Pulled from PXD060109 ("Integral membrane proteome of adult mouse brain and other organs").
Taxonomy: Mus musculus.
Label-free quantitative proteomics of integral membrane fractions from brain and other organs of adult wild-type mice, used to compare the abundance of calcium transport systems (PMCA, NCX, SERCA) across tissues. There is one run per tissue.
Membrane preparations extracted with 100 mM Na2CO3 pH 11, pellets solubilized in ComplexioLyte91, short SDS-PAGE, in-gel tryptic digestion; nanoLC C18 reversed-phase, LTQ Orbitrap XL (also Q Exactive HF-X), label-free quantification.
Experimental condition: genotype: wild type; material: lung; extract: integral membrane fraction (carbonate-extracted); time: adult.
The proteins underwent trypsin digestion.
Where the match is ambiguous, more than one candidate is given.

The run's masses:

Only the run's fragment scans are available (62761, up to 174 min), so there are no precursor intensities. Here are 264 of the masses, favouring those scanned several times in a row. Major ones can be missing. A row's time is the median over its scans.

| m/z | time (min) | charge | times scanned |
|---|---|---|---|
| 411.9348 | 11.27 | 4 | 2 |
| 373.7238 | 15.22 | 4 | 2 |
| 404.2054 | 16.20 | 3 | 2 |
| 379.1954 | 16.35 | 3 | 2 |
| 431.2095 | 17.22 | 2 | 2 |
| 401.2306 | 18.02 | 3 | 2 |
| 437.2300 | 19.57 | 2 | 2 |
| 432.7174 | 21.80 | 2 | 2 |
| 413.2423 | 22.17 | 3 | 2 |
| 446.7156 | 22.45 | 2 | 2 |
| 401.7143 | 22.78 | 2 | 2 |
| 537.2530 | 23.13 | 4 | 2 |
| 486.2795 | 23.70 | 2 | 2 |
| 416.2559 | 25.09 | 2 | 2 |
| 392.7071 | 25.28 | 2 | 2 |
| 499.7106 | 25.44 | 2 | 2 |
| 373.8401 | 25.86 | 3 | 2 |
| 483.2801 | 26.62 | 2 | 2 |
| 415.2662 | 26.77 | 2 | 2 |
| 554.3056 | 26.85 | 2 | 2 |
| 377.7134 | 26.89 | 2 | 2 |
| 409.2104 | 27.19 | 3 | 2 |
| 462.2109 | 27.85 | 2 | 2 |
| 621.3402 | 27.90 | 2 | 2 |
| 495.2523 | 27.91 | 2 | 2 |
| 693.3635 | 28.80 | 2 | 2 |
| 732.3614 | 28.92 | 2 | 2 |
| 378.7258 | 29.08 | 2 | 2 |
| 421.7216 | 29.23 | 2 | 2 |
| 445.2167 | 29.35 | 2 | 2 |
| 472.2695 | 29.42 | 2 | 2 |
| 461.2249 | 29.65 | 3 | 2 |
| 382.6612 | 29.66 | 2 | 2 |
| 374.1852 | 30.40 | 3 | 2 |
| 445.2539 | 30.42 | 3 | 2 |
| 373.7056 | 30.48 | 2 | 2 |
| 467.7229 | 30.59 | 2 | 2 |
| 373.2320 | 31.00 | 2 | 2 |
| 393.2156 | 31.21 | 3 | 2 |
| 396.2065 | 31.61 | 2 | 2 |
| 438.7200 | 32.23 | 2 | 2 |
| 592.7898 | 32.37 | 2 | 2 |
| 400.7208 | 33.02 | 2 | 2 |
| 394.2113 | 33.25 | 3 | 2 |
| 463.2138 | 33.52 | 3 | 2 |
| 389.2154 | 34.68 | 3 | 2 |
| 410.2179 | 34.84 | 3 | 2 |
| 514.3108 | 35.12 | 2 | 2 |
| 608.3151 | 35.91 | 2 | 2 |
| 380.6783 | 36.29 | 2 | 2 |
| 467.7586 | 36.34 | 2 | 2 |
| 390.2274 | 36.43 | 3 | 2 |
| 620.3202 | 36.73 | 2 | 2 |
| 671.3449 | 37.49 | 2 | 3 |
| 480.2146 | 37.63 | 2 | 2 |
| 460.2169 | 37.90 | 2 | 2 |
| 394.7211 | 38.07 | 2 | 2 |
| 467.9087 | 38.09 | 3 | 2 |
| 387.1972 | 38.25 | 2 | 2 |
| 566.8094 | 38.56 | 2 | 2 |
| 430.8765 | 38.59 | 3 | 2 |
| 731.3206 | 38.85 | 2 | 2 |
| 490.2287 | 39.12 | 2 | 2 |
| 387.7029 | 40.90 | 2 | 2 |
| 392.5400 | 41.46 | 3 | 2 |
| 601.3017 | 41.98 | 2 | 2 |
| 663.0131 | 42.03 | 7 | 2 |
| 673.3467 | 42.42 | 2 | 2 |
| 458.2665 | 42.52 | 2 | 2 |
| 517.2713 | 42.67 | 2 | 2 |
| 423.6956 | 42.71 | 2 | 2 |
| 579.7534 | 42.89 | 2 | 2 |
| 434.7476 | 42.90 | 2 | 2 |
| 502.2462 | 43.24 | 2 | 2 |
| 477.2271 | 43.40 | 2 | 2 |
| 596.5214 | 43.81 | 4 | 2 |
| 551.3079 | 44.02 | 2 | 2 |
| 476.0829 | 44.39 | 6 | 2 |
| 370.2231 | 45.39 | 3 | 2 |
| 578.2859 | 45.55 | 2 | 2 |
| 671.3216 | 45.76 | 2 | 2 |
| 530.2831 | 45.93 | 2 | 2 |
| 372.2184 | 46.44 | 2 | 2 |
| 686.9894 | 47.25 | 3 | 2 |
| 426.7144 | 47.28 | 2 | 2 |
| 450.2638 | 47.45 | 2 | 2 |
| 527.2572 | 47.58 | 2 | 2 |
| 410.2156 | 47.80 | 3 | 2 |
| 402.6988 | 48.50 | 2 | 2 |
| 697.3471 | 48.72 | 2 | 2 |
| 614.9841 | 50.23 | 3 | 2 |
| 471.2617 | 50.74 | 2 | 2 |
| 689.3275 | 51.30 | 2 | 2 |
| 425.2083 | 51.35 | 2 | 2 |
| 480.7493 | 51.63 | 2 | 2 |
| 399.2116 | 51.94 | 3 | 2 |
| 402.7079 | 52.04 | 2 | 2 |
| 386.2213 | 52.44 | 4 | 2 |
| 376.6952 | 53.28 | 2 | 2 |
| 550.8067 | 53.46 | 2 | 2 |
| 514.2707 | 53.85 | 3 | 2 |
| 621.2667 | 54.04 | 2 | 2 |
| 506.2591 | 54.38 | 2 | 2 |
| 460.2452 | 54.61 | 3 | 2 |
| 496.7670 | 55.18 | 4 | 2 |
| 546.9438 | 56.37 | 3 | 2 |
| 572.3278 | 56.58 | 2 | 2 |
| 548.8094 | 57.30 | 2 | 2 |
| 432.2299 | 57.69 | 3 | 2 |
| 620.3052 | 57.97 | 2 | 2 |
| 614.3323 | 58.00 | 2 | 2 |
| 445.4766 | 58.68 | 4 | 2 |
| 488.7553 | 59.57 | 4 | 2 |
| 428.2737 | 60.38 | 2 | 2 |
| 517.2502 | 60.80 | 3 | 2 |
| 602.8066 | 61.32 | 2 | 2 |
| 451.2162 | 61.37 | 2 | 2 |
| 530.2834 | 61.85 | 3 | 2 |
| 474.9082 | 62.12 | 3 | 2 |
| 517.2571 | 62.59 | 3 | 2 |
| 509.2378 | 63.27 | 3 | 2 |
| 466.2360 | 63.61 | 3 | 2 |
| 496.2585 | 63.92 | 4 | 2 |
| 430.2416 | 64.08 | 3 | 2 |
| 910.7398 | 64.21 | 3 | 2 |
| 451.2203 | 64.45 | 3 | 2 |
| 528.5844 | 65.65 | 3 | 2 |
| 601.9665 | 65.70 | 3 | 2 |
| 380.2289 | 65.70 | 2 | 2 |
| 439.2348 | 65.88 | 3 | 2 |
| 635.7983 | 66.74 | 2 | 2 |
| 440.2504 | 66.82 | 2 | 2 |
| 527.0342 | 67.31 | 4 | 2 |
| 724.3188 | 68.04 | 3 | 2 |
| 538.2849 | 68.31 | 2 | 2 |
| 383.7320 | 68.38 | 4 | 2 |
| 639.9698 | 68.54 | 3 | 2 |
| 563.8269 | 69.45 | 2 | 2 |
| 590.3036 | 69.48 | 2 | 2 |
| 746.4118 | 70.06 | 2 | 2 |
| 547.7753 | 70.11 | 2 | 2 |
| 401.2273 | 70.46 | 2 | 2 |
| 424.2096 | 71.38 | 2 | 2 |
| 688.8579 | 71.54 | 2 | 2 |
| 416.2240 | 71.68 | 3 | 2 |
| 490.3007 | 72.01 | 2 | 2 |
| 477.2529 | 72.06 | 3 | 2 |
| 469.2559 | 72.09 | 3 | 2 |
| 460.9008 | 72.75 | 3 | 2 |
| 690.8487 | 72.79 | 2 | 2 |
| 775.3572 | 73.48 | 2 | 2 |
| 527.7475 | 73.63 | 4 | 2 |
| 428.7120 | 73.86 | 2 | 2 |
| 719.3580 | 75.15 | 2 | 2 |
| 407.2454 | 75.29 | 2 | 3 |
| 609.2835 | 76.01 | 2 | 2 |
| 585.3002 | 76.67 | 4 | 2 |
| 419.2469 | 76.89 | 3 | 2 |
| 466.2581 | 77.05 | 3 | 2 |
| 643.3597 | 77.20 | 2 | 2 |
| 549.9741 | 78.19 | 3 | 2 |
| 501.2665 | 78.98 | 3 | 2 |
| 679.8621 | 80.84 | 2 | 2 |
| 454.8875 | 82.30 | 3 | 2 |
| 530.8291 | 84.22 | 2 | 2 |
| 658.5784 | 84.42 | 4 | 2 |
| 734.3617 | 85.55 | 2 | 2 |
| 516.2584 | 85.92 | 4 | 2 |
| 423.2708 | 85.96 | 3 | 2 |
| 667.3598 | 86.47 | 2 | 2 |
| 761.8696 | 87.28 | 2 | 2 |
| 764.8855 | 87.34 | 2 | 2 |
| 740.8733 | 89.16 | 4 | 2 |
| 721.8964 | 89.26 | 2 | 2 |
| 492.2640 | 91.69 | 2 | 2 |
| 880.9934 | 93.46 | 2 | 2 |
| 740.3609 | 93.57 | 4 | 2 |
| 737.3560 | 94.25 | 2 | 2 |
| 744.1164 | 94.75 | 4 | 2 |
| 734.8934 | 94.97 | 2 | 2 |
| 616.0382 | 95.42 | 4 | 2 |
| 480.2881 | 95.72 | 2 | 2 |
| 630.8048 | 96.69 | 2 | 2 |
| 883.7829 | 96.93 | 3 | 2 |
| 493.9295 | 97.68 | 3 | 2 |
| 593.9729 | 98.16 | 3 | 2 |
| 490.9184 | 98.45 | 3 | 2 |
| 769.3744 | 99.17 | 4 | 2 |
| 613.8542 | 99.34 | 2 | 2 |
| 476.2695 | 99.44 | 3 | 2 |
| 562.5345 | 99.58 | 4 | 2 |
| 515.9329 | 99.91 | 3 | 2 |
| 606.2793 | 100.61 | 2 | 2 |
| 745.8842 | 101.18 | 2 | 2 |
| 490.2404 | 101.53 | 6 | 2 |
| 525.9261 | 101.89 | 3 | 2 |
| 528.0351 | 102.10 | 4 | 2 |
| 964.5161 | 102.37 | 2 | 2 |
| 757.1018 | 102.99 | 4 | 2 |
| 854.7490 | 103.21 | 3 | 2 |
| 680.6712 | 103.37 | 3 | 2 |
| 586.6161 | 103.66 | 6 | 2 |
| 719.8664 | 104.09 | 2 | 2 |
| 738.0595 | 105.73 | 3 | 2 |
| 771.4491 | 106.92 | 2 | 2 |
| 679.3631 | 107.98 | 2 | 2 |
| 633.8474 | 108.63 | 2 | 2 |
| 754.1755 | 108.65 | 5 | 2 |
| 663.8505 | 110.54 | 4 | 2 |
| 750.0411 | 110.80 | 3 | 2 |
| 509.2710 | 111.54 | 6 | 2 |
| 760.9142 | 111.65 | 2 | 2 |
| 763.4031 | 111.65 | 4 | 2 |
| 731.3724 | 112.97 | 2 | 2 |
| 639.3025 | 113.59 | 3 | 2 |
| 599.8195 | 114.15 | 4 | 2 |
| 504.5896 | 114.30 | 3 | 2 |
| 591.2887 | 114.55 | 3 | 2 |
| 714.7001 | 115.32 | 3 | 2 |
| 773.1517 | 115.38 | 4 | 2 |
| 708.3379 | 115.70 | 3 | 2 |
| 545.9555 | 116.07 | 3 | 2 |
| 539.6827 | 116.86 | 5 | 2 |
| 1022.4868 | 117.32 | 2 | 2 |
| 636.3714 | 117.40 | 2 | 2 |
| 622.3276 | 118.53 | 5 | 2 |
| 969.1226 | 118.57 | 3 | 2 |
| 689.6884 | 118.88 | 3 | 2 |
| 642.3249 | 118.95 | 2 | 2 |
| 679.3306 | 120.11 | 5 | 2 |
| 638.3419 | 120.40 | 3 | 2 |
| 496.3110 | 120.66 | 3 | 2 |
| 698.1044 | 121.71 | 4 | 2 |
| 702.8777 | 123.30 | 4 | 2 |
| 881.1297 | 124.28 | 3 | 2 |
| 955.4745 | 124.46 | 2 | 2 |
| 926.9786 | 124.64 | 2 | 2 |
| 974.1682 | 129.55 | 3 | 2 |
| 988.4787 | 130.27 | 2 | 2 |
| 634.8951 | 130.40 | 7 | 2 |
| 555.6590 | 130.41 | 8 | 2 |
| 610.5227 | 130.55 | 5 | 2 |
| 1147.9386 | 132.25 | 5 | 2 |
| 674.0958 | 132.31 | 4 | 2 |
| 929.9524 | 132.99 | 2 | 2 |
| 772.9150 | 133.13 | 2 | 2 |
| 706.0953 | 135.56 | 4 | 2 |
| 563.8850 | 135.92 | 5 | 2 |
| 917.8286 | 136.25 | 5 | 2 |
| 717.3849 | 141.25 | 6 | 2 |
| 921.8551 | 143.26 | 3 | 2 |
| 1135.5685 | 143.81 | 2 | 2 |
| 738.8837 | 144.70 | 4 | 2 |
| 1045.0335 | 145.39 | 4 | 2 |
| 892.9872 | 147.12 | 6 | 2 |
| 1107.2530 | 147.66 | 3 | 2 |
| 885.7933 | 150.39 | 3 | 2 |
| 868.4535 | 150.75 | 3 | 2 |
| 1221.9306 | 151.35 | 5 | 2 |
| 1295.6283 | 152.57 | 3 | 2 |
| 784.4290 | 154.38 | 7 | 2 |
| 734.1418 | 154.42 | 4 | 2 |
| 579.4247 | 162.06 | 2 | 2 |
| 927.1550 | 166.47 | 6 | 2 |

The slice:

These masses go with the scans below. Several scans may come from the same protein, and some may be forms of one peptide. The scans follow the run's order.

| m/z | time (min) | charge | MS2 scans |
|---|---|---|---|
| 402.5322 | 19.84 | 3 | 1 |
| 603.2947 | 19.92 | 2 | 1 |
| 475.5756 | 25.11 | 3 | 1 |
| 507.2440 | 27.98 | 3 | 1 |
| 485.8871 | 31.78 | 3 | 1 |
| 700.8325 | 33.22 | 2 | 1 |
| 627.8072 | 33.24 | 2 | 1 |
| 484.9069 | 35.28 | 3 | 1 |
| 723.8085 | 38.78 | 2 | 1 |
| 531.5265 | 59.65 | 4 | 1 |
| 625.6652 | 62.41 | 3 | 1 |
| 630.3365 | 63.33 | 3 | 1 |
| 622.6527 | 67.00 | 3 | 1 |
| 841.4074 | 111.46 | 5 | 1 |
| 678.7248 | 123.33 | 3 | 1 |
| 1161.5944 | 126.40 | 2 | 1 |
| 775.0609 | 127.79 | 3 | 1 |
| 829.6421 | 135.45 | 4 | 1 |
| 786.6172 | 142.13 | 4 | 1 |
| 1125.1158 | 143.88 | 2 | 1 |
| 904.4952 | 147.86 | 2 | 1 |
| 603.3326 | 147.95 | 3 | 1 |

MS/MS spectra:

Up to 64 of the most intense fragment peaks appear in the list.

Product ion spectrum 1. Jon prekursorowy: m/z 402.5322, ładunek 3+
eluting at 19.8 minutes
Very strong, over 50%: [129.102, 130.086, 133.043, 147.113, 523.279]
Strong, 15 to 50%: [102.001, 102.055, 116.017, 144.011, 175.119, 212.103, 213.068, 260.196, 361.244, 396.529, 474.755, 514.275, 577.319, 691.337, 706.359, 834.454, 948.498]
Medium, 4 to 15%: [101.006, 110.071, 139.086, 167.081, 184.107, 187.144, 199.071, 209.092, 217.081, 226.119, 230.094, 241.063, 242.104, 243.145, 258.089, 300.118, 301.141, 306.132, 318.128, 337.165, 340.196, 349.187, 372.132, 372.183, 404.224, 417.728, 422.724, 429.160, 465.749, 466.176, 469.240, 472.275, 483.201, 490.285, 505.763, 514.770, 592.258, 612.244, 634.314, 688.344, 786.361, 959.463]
First choice: C(+57.02)PNKESETIK
Reliability: very high
Source protein: Integrin beta-1 (Itgb1, P09055)
Fragment ions: y1-H2O at 129.10, a1 at 133.04, y1 at 147.11, y1-NH3 at 130.09, y9^2+ at 523.28, y5 at 577.32, imm. E at 102.06, y3 at 361.24, y6 at 706.36, y2 at 260.20, int. PN at 212.10, y8^2+ at 474.76, y7 at 834.45, parent-H2O^3+ at 396.53, y8 at 948.50, y9-H2O^2+ at 514.28, y9-NH3^2+ at 514.77, int. SET at 318.13, y4 at 490.29, y6-H2O at 688.34, b3 at 372.13, y8-H2O^2+ at 465.75, b2 at 258.09, b4-NH3^2+ at 242.10, b5-NH3 at 612.24, y9^3+ at 349.19, int. PNK at 340.20, y4-H2O at 472.28, int. ES-H2O at 199.07, b4-NH3 at 483.20, b5-H2O^2+ at 306.13, int. NK at 243.15, a2 at 230.09, int. SET-H2O at 300.12, int. PNKE at 469.24, y7^2+ at 417.73, int. PN-CO at 184.11, int. ES at 217.08

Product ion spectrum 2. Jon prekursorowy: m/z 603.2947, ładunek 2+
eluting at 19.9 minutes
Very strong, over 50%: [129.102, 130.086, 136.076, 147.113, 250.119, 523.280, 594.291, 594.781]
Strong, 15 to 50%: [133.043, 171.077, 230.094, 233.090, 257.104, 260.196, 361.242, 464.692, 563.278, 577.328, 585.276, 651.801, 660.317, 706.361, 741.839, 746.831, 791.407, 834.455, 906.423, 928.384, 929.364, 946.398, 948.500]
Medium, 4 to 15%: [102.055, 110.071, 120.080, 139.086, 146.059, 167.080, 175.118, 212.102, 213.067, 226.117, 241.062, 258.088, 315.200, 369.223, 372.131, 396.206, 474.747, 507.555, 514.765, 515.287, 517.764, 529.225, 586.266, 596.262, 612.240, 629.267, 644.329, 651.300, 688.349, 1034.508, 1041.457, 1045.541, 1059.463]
Same neutral mass as scan 1, in a different charge state and at about the same time. Recurring here: scan 1's y2, y3, y5, y6, y7, y8, y8^2+ and y9^2+.
First choice: C(+57.02)PNKESETIK
Reliability: very high
Source protein: Integrin beta-1 (Itgb1, P09055)
Fragment ions: y1 at 147.11, y1-H2O at 129.10, parent-NH3^2+ at 594.78, parent-H2O^2+ at 594.29, y9^2+ at 523.28, y1-NH3 at 130.09, y6 at 706.36, y8 at 948.50, y2 at 260.20, a1 at 133.04, y7 at 834.46, b8 at 946.40, b8-H2O at 928.38, y5 at 577.33, y3 at 361.24, b8-H2O^2+ at 464.69, a2 at 230.09, b8-NH3 at 929.36, b9 at 1059.46, b3 at 372.13, y9 at 1045.54, y8^2+ at 474.75, y6-H2O at 688.35, b9-H2O at 1041.46, b5 at 629.27, b2 at 258.09, int. PN at 212.10, imm. E at 102.06, b5-NH3 at 612.24, y9-NH3^2+ at 514.77

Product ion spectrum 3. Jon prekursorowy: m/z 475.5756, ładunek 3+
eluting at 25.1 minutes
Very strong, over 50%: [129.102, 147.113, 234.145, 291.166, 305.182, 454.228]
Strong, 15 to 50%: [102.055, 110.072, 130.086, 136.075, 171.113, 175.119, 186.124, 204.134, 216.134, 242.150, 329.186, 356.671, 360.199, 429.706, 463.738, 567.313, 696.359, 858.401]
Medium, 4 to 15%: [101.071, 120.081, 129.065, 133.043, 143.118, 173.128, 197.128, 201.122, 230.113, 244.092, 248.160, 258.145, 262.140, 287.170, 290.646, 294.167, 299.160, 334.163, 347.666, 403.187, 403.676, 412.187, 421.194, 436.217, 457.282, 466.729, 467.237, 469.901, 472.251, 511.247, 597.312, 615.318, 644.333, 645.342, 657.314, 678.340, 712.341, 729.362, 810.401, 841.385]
First choice: KRDNTNEIYSGK
Reliability: very high
Source protein: Integrin beta-1 (Itgb1, P09055)
Fragment ions: y1-H2O at 129.10, y4 at 454.23, y3 at 291.17, y1 at 147.11, y2 at 204.13, y5 at 567.31, y1-NH3 at 130.09, imm. Y at 136.08, y6 at 696.36, b7 at 858.40, imm. E at 102.06, b6-NH3^2+ at 356.67, y2-H2O at 186.12, b7^2+ at 429.71, b7-NH3 at 841.39, b7-NH3^2+ at 421.19, y7 at 810.40, b6-NH3 at 712.34, y6-H2O at 678.34, b5 at 615.32, parent-NH3^3+ at 469.90, b6 at 729.36, b5-H2O at 597.31, int. NE at 244.09, y4-H2O at 436.22, b5-H2O^2+ at 299.16

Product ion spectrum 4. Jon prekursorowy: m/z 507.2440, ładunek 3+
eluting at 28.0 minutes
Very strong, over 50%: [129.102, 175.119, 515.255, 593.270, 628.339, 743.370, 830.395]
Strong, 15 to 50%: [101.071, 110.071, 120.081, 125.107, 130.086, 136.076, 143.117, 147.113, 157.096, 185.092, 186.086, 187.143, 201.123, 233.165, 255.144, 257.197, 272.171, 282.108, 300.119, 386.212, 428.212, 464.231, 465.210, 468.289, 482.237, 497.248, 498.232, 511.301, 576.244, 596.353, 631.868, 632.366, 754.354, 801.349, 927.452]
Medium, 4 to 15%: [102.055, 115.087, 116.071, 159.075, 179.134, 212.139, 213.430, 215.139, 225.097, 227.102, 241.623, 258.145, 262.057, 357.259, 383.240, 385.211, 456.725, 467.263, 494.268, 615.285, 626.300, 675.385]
First choice: KKGC(+47.98)QPSDIENPR
Reliability: moderate
Source protein: Integrin beta-1 (Itgb1, P09055), if the peptide is right
Fragment ions: y4 at 515.26, b5 at 593.27, b2^2+ at 129.10, y6 at 743.37, y5 at 628.34, y1 at 175.12, y7 at 830.40, y3 at 386.21, y2 at 272.17, imm. Q at 101.07, y8^2+ at 464.23, y4-NH3 at 498.23, b5-NH3 at 576.24, y2-NH3 at 255.14, int. PSD at 300.12, int. PS-CO at 157.10, y4-H2O at 497.25, int. PS at 185.09, y8 at 927.45, b4 at 465.21, int. PSD-H2O at 282.11, b2 at 257.20, imm. E at 102.06

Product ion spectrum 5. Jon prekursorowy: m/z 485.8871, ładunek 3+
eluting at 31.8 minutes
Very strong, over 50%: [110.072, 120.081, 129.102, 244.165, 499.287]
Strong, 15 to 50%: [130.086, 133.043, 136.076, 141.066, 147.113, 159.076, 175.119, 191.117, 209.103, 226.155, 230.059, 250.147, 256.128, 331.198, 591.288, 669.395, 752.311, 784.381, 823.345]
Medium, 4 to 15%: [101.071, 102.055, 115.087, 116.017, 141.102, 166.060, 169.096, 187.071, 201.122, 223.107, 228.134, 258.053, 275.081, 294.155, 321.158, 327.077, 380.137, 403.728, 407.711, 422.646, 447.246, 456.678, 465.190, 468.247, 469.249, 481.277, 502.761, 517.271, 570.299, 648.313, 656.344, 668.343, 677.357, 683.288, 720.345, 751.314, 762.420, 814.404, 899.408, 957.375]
First choice: C(+57.02)NC(+57.02)QSHGIPASPK
Reliability: very high
Source protein: Integrin beta-1 (Itgb1, P09055)
Fragment ions: y1-H2O at 129.10, y2 at 244.17, y5 at 499.29, imm. H at 110.07, y1 at 147.11, a1 at 133.04, y1-NH3 at 130.09, y5^2+ at 250.15, y7 at 669.40, y3 at 331.20, y11^2+ at 591.29, int. PAS at 256.13, y2-H2O at 226.16, y8^2+ at 403.73, b2-NH3 at 258.05, b2 at 275.08, imm. Q at 101.07, y5-H2O at 481.28, y9^2+ at 447.25, b8 at 957.38, y12^2+ at 648.31, y10-NH3^2+ at 502.76, b7^2+ at 422.65

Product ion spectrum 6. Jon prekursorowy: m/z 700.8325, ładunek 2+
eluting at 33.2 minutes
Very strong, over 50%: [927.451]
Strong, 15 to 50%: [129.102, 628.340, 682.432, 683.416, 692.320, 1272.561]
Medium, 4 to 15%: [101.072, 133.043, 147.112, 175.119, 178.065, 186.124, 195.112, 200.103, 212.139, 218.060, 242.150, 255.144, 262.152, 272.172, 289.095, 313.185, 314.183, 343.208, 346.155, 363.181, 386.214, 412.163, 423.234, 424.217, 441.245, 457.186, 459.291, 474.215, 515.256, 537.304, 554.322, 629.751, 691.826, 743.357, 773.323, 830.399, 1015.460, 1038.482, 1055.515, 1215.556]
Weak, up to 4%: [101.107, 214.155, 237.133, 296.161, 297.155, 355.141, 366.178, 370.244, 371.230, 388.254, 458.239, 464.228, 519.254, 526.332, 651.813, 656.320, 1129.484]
First choice: KGC(+57.02)QPSDIENPR
Reliability: very high
Source protein: Integrin beta-1 (Itgb1, P09055)
Fragment ions: y8 at 927.45, y5 at 628.34, y11 at 1272.56, parent-NH3^2+ at 692.32, b4-NH3 at 457.19, y2-NH3 at 255.14, y3 at 386.21, y2 at 272.17, y1 at 175.12, y7 at 830.40, b7 at 773.32, y9 at 1055.52, y9-NH3 at 1038.48, y6-H2O^2+ at 363.18, int. GC(+57.02) at 218.06, parent-H2O^2+ at 691.83, b3 at 346.16, int. C(+57.02)Q at 289.10, imm. Q at 101.07, b4 at 474.22, b2 at 186.12, y4 at 515.26, imm. C(cam) at 133.04, y8^2+ at 464.23, a1 at 101.11, b10 at 1129.48, y9-H2O^2+ at 519.25

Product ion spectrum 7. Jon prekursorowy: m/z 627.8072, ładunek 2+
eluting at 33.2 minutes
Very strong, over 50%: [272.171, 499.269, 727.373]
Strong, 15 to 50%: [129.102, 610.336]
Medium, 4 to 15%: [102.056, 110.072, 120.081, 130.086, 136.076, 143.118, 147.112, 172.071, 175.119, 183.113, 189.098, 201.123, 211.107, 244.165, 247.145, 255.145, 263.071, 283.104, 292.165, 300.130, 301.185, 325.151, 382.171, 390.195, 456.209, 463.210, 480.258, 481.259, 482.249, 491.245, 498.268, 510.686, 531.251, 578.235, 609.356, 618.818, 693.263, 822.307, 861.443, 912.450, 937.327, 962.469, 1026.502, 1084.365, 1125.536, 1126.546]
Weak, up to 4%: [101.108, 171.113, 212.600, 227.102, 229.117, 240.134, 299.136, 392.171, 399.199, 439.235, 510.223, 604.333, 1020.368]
First choice: EVNGQPVGSDPR
Reliability: very high
Source protein: MAGUK p55 subfamily member 2 (Mpp2, Q9WV34)
Fragment ions: y2 at 272.17, y7 at 727.37, a2 at 201.12, y1 at 175.12, b4-H2O at 382.17, b3-H2O at 325.15, int. NGQ at 300.13, int. PVGSD at 456.21, y5 at 531.25, b2-H2O at 211.11, y10 at 1026.50, y2-NH3 at 255.15, y9 at 912.45, a1 at 102.06, b5-H2O at 510.22, b2 at 229.12, int. VNGQ at 399.20
Another precursor seems to contribute: GIM(+15.99)DEDDAC(+57.02)GR (2+), giving b2 at 171.11, y3 at 392.17, y4 at 463.21, y5 at 578.24, y6 at 693.26, y7 at 822.31, y8 at 937.33, y9 at 1084.37

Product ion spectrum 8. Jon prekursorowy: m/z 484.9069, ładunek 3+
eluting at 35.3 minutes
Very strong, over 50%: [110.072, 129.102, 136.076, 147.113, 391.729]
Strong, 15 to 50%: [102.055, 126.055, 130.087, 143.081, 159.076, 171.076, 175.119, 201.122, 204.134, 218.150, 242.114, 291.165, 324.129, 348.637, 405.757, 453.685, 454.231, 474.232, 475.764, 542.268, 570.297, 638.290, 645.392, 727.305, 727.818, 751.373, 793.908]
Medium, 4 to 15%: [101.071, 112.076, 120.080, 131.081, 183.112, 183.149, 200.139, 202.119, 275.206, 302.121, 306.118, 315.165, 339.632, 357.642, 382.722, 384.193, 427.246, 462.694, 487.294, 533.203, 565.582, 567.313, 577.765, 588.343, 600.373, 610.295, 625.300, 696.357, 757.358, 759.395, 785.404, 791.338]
First choice: K(+27.99)RDNTNEIYSGK
Reliability: low
Not ruled out: (+27.99)-KRDNTNEIYSGK [very low]
The doubt is over which residue is modified.
Source protein: Integrin beta-1 (Itgb1, P09055), if the peptide is right
Fragment ions for the leading candidate: a1 at 129.10, imm. Y at 136.08, y1 at 147.11, y4 at 454.23, y1-NH3 at 130.09, imm. E at 102.06, y3 at 291.17, y2 at 204.13, b4 at 542.27, y5 at 567.31, b6 at 757.36, y6 at 696.36

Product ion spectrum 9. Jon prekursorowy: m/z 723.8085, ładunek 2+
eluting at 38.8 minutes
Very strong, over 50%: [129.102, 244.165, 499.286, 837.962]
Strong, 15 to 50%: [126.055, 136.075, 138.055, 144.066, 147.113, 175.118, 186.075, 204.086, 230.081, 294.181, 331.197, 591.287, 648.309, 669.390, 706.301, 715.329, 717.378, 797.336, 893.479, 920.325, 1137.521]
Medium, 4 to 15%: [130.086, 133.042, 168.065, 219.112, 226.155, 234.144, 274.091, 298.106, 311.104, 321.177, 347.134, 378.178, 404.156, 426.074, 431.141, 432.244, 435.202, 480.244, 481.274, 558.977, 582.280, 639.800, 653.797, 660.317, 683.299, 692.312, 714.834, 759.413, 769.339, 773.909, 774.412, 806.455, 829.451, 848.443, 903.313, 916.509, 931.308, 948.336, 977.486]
Compared with scan 5, the neutral mass is about 9.04 Da lighter. Recurring here: scan 5's y1, y2, y3, y5, y7, y11^2+ and y12^2+. Moved by the same mass: that scan's b8 to 948.34.
First choice: C(+47.98)NC(+57.02)QSHGIPASPK
Reliability: high
Source protein: Integrin beta-1 (Itgb1, P09055)
Fragment ions: y5 at 499.29, y2 at 244.17, y1-H2O at 129.10, y12^2+ at 648.31, y11^2+ at 591.29, y3 at 331.20, y1 at 147.11, y9 at 893.48, y7 at 669.39, y2-H2O at 226.16, y8 at 806.46, y11-H2O^2+ at 582.28, b8-NH3 at 931.31, y5-H2O at 481.27, y1-NH3 at 130.09, b8 at 948.34, y12-NH3^2+ at 639.80, imm. C(cam) at 133.04, b3 at 426.07

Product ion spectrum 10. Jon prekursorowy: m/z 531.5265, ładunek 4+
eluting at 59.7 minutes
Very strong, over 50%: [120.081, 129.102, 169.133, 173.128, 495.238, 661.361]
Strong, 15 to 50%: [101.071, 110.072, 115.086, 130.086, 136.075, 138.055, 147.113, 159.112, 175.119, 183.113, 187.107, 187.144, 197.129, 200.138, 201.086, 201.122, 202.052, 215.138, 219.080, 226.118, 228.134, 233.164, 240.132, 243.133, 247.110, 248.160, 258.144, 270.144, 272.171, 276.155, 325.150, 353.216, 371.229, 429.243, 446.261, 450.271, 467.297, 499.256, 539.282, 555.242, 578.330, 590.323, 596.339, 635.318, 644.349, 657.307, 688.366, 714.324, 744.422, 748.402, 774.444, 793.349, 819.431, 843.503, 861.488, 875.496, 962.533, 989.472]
First choice: EKLPQPVQVDPVTHC(+47.98)KEK
Reliability: low
Source protein: Integrin beta-1 (Itgb1, P09055), if the peptide is right
Fragment ions: y1-H2O at 129.10, y8^2+ at 495.24, y8 at 989.47, y1 at 147.11, imm. H at 110.07, imm. Q at 101.07, b2 at 258.14, y1-NH3 at 130.09, b5-H2O at 578.33, y6 at 793.35, b7-H2O at 774.44, b3-H2O at 353.22, int. PVQVD at 539.28, b3 at 371.23, int. KLPQ at 467.30, b5 at 596.34, b2-H2O at 240.13, y4 at 555.24, y11-H2O^2+ at 657.31, y2 at 276.16, int. PVTHC(+47.98)K at 714.32, b4-H2O at 450.27

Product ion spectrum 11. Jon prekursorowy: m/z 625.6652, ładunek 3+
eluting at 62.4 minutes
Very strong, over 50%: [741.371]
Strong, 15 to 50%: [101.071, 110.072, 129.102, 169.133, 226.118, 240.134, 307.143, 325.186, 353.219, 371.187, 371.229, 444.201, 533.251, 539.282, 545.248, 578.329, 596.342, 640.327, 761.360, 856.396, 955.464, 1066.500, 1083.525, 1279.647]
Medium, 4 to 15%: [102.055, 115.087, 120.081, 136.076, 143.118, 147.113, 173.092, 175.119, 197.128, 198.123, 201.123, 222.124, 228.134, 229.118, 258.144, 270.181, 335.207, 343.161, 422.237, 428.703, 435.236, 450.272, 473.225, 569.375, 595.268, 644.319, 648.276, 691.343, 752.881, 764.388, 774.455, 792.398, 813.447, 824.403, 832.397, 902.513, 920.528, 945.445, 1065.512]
First choice: EKLPQPVQVDPVTHC(+57.02)K
Reliability: very high
Source protein: Integrin beta-1 (Itgb1, P09055)
Fragment ions: y6 at 741.37, y1-H2O at 129.10, int. PQ at 226.12, b2-H2O at 240.13, b3 at 371.23, y4 at 545.25, y7 at 856.40, int. PV-CO at 169.13, y11^2+ at 640.33, y11 at 1279.65, b5-H2O at 578.33, y6^2+ at 371.19, y8 at 955.46, imm. H at 110.07, y3 at 444.20, int. QPV at 325.19, y2 at 307.14, b5 at 596.34, imm. Q at 101.07, b3-H2O at 353.22, int. PVQVD at 539.28, y9 at 1083.53, y9-NH3 at 1066.50, y13^2+ at 752.88, int. PV at 197.13, b2 at 258.14, int. VT at 201.12, y5 at 644.32, y1 at 147.11, int. PQ-CO at 198.12, b7-H2O at 774.46, b4-H2O at 450.27, b8 at 920.53, int. PVTHC(+57.02) at 595.27, int. QVD at 343.16, int. PQPV at 422.24, y7^2+ at 428.70, b8-H2O at 902.51, int. PVTH at 435.24, int. VQ at 228.13, a1 at 102.06, y9-H2O at 1065.51
Another precursor seems to contribute: VEVM(+15.99)RGEQVALDC(+57.02)TPR (3+), giving y1 at 175.12, b2 at 229.12, y4 at 533.25, y5 at 648.28, y6 at 761.36, y7 at 832.40, b8 at 945.45

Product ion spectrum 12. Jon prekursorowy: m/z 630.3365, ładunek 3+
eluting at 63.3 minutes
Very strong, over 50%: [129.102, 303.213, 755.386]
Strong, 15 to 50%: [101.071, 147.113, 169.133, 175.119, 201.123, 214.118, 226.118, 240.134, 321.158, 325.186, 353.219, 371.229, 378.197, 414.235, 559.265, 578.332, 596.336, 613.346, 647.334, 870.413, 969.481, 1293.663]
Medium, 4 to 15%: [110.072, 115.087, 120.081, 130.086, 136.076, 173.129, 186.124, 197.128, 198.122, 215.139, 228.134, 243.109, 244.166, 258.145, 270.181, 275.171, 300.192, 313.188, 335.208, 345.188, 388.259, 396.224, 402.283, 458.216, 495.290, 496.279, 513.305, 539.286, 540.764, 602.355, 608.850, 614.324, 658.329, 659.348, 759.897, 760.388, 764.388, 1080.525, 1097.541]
Against scan 11, the neutral mass is about 14.01 Da heavier. Shared peaks include that scan's b2, b3, b5 and y1. Shifted by that mass: that scan's y2 to 321.16, y3 to 458.22, y4 to 559.27, y5 to 658.33, y6 to 755.39.
First choice: EKLPQPVQVDPVTHC(+71.04)K
Reliability: moderate
Source protein: Integrin beta-1 (Itgb1, P09055), if the peptide is right
Fragment ions: y6 at 755.39, y1-H2O at 129.10, b2-H2O at 240.13, b3 at 371.23, y4 at 559.27, y7 at 870.41, y6^2+ at 378.20, imm. Q at 101.07, y2 at 321.16, int. QPV at 325.19, b5-H2O at 578.33, y11^2+ at 647.33, y8 at 969.48, b3-H2O at 353.22, b5 at 596.34, y11 at 1293.66, y1 at 147.11, b2 at 258.15, imm. H at 110.07, y13^2+ at 759.90, y3 at 458.22, y1-NH3 at 130.09, y5 at 658.33, y9-NH3^2+ at 540.76, y9 at 1097.54

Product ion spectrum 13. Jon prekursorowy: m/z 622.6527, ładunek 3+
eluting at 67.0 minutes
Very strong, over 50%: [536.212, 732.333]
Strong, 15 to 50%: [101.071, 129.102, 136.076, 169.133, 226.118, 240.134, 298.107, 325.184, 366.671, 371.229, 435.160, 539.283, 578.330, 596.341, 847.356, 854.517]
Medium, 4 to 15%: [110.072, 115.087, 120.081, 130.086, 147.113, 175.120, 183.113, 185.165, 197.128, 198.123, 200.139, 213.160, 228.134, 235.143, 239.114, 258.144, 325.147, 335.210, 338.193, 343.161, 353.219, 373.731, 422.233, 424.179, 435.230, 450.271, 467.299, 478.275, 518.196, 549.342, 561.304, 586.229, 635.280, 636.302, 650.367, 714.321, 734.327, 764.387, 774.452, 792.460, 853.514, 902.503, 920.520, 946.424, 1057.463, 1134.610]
Against scan 11, the neutral mass is about 9.04 Da lighter. Shared peaks include that scan's b2, b3, b5, b8 and y1. Moved by the same mass: that scan's y2 to 298.11, y3 to 435.16, y4 to 536.21, y5 to 635.28, y6 to 732.33.
First choice: EKLPQPVQVDPVTHC(+47.98)K
Reliability: high
Source protein: Integrin beta-1 (Itgb1, P09055)
Fragment ions: y6 at 732.33, y4 at 536.21, y6^2+ at 366.67, y1-H2O at 129.10, int. PV-CO at 169.13, int. PQ at 226.12, b5-H2O at 578.33, b3 at 371.23, y3 at 435.16, imm. Q at 101.07, b5 at 596.34, int. PVQVD at 539.28, b2-H2O at 240.13, y7 at 847.36, y2 at 298.11, int. PV at 197.13, b3-H2O at 353.22, y5 at 635.28, imm. H at 110.07, b7-H2O at 774.45, y8 at 946.42, y6-H2O at 714.32, y9-NH3 at 1057.46, b2 at 258.14, y1 at 147.11, int. PVTHC(+47.98) at 586.23, b7 at 792.46, y1-NH3 at 130.09, int. QVD at 343.16, int. TH at 239.11, b4-H2O at 450.27, int. VQ-CO at 200.14, int. VQ at 228.13, b8-H2O at 902.50, y7^2+ at 424.18, b8 at 920.52, b6-H2O^2+ at 338.19, int. KLPQ at 467.30, b10 at 1134.61, int. PQ-CO at 198.12

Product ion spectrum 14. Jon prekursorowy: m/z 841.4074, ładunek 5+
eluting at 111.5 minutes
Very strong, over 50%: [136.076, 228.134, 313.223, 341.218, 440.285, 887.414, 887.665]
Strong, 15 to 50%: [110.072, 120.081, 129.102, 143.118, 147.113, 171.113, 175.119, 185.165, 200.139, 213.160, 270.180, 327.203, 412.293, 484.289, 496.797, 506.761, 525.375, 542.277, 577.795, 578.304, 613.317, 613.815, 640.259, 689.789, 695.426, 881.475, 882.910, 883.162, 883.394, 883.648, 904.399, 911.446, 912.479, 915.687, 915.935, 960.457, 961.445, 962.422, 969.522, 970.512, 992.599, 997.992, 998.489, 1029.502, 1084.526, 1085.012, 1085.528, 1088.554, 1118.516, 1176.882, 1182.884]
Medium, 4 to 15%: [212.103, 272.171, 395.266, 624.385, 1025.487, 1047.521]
First choice: unknown

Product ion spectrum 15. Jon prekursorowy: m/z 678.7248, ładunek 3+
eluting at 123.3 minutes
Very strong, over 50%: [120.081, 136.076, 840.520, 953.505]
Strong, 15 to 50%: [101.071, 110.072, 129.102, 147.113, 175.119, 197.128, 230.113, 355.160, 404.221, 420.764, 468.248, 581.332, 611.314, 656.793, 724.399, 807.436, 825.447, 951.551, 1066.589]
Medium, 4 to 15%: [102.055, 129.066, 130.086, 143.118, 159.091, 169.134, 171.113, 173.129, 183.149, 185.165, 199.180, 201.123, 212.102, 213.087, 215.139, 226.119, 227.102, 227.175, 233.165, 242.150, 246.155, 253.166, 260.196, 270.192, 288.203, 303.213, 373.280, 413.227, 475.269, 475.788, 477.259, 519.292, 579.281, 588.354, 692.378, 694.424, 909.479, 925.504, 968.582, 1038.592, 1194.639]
First choice: LRPEDITQIQPQQ(+0.98)LLLK
Reliability: low
Not ruled out: LRPEDITQIQPQ(+0.98)QLLLK [low]
The doubt is over which residue is modified.
Source protein: Integrin beta-1 (Itgb1, P09055)
Fragment ions for the leading candidate: y7 at 840.52, b8 at 953.51, b5 at 611.31, y1-H2O at 129.10, b6 at 724.40, imm. Q at 101.07, b8-H2O^2+ at 468.25, b3-H2O^2+ at 175.12, y8-NH3 at 951.55, y1 at 147.11, int. PQQ(+0.98) at 355.16, b7 at 825.45, b7-H2O^2+ at 404.22, b7-H2O at 807.44, b9 at 1066.59, int. IT-H2O at 197.13, y7^2+ at 420.76, int. PQQ(+0.98)LL at 581.33, int. TQ at 230.11, int. QI at 242.15, b7^2+ at 413.23, b8^2+ at 477.26, y8 at 968.58, int. QP at 226.12, int. LL-CO at 199.18, y2 at 260.20, y1-NH3 at 130.09, b2-NH3 at 253.17, b2 at 270.19, a9 at 1038.59, a8 at 925.50, b10 at 1194.64, int. PE at 227.10, int. IT at 215.14, imm. E at 102.06, y3 at 373.28, int. TQ-H2O at 212.10, int. LL at 227.18

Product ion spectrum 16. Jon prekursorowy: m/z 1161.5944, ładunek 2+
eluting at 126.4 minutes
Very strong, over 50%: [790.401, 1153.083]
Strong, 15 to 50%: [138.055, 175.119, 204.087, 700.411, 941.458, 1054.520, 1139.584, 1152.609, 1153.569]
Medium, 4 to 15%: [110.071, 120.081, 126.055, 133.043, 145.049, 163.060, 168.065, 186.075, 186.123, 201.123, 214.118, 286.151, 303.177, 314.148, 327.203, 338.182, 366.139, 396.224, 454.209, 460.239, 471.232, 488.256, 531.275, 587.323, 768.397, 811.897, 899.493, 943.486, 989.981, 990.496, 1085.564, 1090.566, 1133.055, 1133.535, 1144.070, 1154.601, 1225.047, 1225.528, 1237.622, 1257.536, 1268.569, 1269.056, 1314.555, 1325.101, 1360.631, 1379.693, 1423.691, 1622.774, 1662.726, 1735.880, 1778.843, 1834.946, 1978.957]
First choice: NVLSLTDRGEFFNELVGQQR
Reliability: very high
Source protein: Integrin beta-1 (Itgb1, P09055)
Fragment ions: y13^2+ at 790.40, parent-NH3^2+ at 1153.08, y1 at 175.12, y6 at 700.41, y4 at 488.26, b2 at 214.12, y12 at 1423.69, y10 at 1237.62, b14 at 1622.77, b10 at 1085.56, a2 at 186.12, b16 at 1834.95, y4-NH3 at 471.23, y2-NH3 at 286.15, y17-NH3^2+ at 989.98, b8 at 899.49, int. GQQ at 314.15, b15 at 1735.88, int. LS at 201.12, b12 at 1379.69, y8 at 943.49, b14^2+ at 811.90, y9 at 1090.57, y15-NH3 at 1778.84, imm. F at 120.08, y2 at 303.18, b3 at 327.20, y17-NH3 at 1978.96, b4-H2O at 396.22, y5 at 587.32

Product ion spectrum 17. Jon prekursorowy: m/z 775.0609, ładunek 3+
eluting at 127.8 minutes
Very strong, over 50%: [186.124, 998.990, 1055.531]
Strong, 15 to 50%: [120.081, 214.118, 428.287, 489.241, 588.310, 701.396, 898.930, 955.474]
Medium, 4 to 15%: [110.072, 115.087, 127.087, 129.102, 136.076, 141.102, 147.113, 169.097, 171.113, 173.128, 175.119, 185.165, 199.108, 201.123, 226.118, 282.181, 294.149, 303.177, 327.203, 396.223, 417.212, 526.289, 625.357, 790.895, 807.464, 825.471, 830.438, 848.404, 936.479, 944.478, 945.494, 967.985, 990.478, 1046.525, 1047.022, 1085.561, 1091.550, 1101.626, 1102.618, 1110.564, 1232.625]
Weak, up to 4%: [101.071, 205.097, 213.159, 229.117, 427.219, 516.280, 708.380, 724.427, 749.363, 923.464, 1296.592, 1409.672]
Compared with scan 16, the neutral mass is about 0.99 Da heavier. The peaks in common include scan 16's b2, b3, b10, y1 and y2. Moved by the same mass: scan 16's y4 to 489.24, y5 to 588.31, y6 to 701.40, y8 to 944.48, y9 to 1091.55.
First choice: NVLSLTDRGEFFNELVGQ(+0.98)QR
Reliability: high
Not ruled out: NVLSLTDRGEFFNELVGQQ(+0.98)R [very low]
The doubt is over which residue is modified.
Source protein: Integrin beta-1 (Itgb1, P09055)
Fragment ions for the leading candidate: a2 at 186.12, y18^2+ at 1055.53, y17^2+ at 998.99, b2 at 214.12, imm. F at 120.08, y4 at 489.24, y5 at 588.31, y6 at 701.40, y16^2+ at 955.47, y15^2+ at 898.93, b3 at 327.20, y13^2+ at 790.90, y18-NH3^2+ at 1047.02, y1 at 175.12, y8 at 944.48, y2 at 303.18, y17-NH3^2+ at 990.48, int. LS at 201.12, b10 at 1085.56, y7 at 830.44, y18-H2O^2+ at 1046.53, b11 at 1232.63, int. LS-CO at 173.13, y14^2+ at 848.40, b4-H2O at 396.22, int. VL-CO at 185.17, y9 at 1091.55, int. VL at 213.16, imm. Q at 101.07

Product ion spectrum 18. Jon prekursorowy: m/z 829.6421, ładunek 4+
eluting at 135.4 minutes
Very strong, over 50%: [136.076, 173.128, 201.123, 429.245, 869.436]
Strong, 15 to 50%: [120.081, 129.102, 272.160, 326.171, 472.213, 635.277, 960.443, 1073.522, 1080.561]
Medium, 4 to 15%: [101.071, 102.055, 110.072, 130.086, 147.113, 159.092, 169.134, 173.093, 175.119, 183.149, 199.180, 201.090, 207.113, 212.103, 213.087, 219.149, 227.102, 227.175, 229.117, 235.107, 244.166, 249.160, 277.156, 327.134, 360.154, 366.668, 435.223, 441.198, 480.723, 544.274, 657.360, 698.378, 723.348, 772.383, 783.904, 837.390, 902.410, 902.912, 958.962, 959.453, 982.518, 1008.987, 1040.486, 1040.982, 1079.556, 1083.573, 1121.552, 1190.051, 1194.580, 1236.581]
First choice: RAEDYPIDLYYLMDLSYSM(+15.99)KDDLENVK
Reliability: moderate
Not ruled out: RAEDYPIDLYYLM(+15.99)DLSYSMKDDLENVK [very low]
The doubt is over which residue is modified.
Source protein: Integrin beta-1 (Itgb1, P09055)
Fragment ions for the leading candidate: imm. Y at 136.08, y1-H2O at 129.10, b8 at 960.44, b5 at 635.28, b9 at 1073.52, int. PID at 326.17, b4 at 472.21, y1 at 147.11, b10 at 1236.58, y15^2+ isotope at 902.91, y17^2+ isotope at 1040.98, imm. E at 102.06, y15^2+ at 902.41, b6^2+ at 366.67, y1-NH3 at 130.09, y16^2+ at 958.96, b8^2+ at 480.72, y10 at 1194.58, y17^2+ at 1040.49

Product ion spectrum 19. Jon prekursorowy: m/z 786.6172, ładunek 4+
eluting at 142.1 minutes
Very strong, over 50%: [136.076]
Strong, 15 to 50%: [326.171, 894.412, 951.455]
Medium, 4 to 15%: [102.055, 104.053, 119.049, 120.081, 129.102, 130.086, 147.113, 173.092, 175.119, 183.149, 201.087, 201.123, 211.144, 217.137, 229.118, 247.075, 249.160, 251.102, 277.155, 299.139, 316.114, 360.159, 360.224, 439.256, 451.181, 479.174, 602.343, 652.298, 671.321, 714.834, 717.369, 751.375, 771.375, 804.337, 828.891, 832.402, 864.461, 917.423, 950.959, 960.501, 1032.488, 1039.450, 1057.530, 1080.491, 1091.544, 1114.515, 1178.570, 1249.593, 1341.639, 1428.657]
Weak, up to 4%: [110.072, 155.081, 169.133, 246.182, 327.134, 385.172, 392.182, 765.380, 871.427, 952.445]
First choice: AEDYPIDLYYLMDLSYSMKDDLENVK
Reliability: very high
Source protein: Integrin beta-1 (Itgb1, P09055)
Fragment ions: imm. Y at 136.08, y15^2+ at 894.41, int. PID at 326.17, y16^2+ isotope at 951.46, b3 at 316.11, y14^2+ at 828.89, int. PI-CO at 183.15, int. PI at 211.14, a2 at 173.09, b2 at 201.09, y16^2+ at 950.96, int. LY-CO at 249.16, y1-H2O at 129.10, b8 at 917.42, y1 at 147.11, y17^2+ at 1032.49, int. LMD at 360.16, y13^2+ at 771.38, y10 at 1178.57, int. LS at 201.12, y12^2+ at 714.83, b9 at 1080.49, int. LY at 277.16, y5 at 602.34, int. SY at 251.10, b7 at 804.34, y8 at 960.50, y7 at 832.40, int. YY-CO at 299.14, y12 at 1428.66, a4 at 451.18, imm. M at 104.05, int. MD at 247.08, y1-NH3 at 130.09, y11^2+ at 671.32, y3 at 360.22, int. PIDL at 439.26, int. ID at 229.12, y6 at 717.37, imm. E at 102.06, b4 at 479.17, y11 at 1341.64, y9 at 1091.54, int. YY at 327.13, int. PIDLYY at 765.38, int. DLY at 392.18, y2 at 246.18

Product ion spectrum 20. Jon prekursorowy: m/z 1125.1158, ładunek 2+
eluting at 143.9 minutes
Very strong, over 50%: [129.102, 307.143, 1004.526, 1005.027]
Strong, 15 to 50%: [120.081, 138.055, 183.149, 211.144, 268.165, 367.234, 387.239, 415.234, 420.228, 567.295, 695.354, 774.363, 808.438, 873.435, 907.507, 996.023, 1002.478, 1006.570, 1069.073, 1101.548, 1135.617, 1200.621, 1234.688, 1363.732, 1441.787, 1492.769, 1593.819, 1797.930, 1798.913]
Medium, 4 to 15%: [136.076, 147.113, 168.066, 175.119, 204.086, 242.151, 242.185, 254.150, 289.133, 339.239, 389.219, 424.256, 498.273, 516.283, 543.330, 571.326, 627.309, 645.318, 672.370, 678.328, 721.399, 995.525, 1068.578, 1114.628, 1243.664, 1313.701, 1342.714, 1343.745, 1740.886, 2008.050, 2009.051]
First choice: IKPLGFTEEVEVVLQFIC(+57.02)K
Reliability: very high
Source protein: Integrin beta-1 (Itgb1, P09055)
Fragment ions: y17^2+ isotope at 1005.03, y1-H2O at 129.10, y2 at 307.14, y17^2+ at 1004.53, y4 at 567.30, y6 at 808.44, int. PL-CO at 183.15, y3 at 420.23, y9 at 1135.62, y5 at 695.35, y7 at 907.51, int. PLG at 268.17, y18^2+ isotope at 1069.07, int. PL at 211.14, y13 at 1593.82, int. PLGF at 415.23, y10 at 1234.69, imm. F at 120.08, y11 at 1363.73, y8 at 1006.57, b13 at 1441.79, y12 at 1492.77, y17-H2O^2+ isotope at 996.02, b2 at 242.19, y1 at 147.11, y18^2+ at 1068.58, int. LQ at 242.15, y5-NH3 at 678.33, b12 at 1342.71, y17 isotope at 2009.05, y2-H2O at 289.13, int. PLGFT at 516.28, y17-H2O^2+ at 995.53, y14 at 1740.89, b11 at 1243.66, int. LQF at 389.22, b3 at 339.24, b13^2+ at 721.40, y17 at 2008.05

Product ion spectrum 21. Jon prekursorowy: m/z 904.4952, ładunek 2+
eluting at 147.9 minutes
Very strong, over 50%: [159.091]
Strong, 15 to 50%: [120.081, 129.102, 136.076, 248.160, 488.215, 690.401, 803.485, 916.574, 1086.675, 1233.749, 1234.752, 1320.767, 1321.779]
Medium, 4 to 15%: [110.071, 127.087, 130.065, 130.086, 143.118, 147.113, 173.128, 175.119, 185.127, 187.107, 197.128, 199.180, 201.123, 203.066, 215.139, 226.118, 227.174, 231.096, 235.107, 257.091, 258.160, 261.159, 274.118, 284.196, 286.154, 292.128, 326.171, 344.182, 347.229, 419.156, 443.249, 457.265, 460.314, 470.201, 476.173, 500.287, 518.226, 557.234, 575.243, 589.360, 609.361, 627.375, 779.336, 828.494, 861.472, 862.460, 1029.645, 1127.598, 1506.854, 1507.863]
First choice: SDVWSFGILLTELVTK
Reliability: very high
Source protein: Tyrosine-protein kinase Fyn (Fyn, P39688)
Fragment ions: imm. W at 159.09, imm. F at 120.08, y10 at 1086.68, y12 isotope at 1321.78, y8 at 916.57, y12 at 1320.77, y6 at 690.40, y7 at 803.49, y2 at 248.16, y11 isotope at 1234.75, y1-H2O at 129.10, b4 at 488.22, y11 at 1233.75, b2 at 203.07, y1 at 147.11, y4 at 460.31, y5 at 589.36, b5 at 575.24, y3 at 347.23, int. LTE at 344.18, y13 isotope at 1507.86, int. VW at 286.15, int. VT at 201.12, y9 at 1029.65, int. LLTE at 457.27, int. LT-H2O at 197.13, int. WS at 274.12, int. SFG at 292.13, int. SF at 235.11, int. IL-CO at 199.18, y13 at 1506.85, b7 at 779.34, int. LT at 215.14, y1-NH3 at 130.09, int. IL at 227.17, int. TE at 231.10, b5-H2O at 557.23, int. GIL at 284.20, int. TELV at 443.25, int. LTE-H2O at 326.17, int. VW-CO at 258.16, b4-H2O at 470.20, int. VT-CO at 173.13

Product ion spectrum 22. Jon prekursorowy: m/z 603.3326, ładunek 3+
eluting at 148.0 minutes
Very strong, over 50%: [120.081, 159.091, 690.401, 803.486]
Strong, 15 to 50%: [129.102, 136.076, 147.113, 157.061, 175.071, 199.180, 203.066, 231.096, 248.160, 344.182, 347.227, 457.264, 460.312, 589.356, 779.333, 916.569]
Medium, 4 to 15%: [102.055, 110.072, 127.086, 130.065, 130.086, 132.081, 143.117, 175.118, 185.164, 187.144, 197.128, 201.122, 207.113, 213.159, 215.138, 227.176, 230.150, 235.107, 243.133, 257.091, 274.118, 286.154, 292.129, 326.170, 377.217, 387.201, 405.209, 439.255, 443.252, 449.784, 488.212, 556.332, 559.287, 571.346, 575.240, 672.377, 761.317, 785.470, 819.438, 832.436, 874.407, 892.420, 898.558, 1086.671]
The same neutral mass as scan 21, in a different charge state and at about the same time. Recurring here: scan 21's y2, y3, y4, y5, y6, y7, y8 and y10.
First choice: SDVWSFGILLTELVTK
Reliability: very high
Source protein: Tyrosine-protein kinase Fyn (Fyn, P39688)
Fragment ions: y6 at 690.40, y7 at 803.49, imm. F at 120.08, imm. W at 159.09, y2 at 248.16, int. LTE at 344.18, y8 at 916.57, int. IL-CO at 199.18, b2 at 203.07, y3 at 347.23, y5 at 589.36, y1-H2O at 129.10, y4 at 460.31, int. TE at 231.10, b7 at 779.33, y1 at 147.11, int. LLTE at 457.26, a2 at 175.07, int. IL at 227.18, int. SF-CO at 207.11, int. SFG at 292.13, b7-H2O at 761.32, b5 at 575.24, int. TELV at 443.25, int. SF at 235.11, b8 at 892.42, int. LT at 215.14, y7-H2O at 785.47, int. LTE-H2O at 326.17, y8-H2O at 898.56, int. VT at 201.12, b4 at 488.21, int. EL at 243.13, y1-NH3 at 130.09, y2-H2O at 230.15, int. VW at 286.15, int. WS at 274.12, int. LV-CO at 185.16, int. LT-CO at 187.14, int. LV at 213.16, int. SFGI at 405.21, imm. E at 102.06, b8-H2O at 874.41, y8-H2O^2+ at 449.78, y10 at 1086.67, int. LT-H2O at 197.13, y5-H2O at 571.35

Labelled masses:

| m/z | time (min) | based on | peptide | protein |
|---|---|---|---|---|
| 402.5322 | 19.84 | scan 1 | C(+57.02)PNKESETIK | Itgb1 |
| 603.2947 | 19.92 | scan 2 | C(+57.02)PNKESETIK | Itgb1 |
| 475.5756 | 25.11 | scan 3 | KRDNTNEIYSGK | Itgb1 |
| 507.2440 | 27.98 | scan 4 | KKGC(+47.98)QPSDIENPR (uncertain) | Itgb1, if the peptide is right |
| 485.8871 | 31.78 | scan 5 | C(+57.02)NC(+57.02)QSHGIPASPK | Itgb1 |
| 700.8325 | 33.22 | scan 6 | KGC(+57.02)QPSDIENPR | Itgb1 |
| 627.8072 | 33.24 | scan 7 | EVNGQPVGSDPR | Mpp2 |
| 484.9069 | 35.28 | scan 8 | K(+27.99)RDNTNEIYSGK (only a guess) | Itgb1, if the peptide is right |
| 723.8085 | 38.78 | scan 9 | C(+47.98)NC(+57.02)QSHGIPASPK | Itgb1 |
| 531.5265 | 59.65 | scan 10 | EKLPQPVQVDPVTHC(+47.98)KEK (only a guess) | Itgb1, if the peptide is right |
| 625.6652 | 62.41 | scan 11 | EKLPQPVQVDPVTHC(+57.02)K | Itgb1 |
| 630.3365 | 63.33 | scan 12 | EKLPQPVQVDPVTHC(+71.04)K (uncertain) | Itgb1, if the peptide is right |
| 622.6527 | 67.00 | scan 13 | EKLPQPVQVDPVTHC(+47.98)K | Itgb1 |
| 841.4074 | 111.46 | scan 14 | not assigned | - |
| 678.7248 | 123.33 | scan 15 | LRPEDITQIQPQQ(+0.98)LLLK (site uncertain) | Itgb1 |
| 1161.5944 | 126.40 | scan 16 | NVLSLTDRGEFFNELVGQQR | Itgb1 |
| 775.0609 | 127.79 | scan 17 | NVLSLTDRGEFFNELVGQ(+0.98)QR (site uncertain) | Itgb1 |
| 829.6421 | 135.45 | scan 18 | RAEDYPIDLYYLMDLSYSM(+15.99)KDDLENVK (site uncertain) | Itgb1 |
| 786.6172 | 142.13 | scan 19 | AEDYPIDLYYLMDLSYSMKDDLENVK | Itgb1 |
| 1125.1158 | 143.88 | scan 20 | IKPLGFTEEVEVVLQFIC(+57.02)K | Itgb1 |
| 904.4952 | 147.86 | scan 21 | SDVWSFGILLTELVTK | Fyn |
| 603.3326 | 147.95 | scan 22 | SDVWSFGILLTELVTK | Fyn |

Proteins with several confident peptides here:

- Scans 1, 2, 3, 5, 6, 9, 11, 13, 15, 16, 17, 18, 19 and 20: 10 peptides of Integrin beta-1 (Itgb1, P09055). These scans cover residues 73-84, 106-122, 137-163, 221-240, 435-476, 540-551 and 677-692 of its 798 residues. Scans 4, 8, 10 and 12 may belong here too.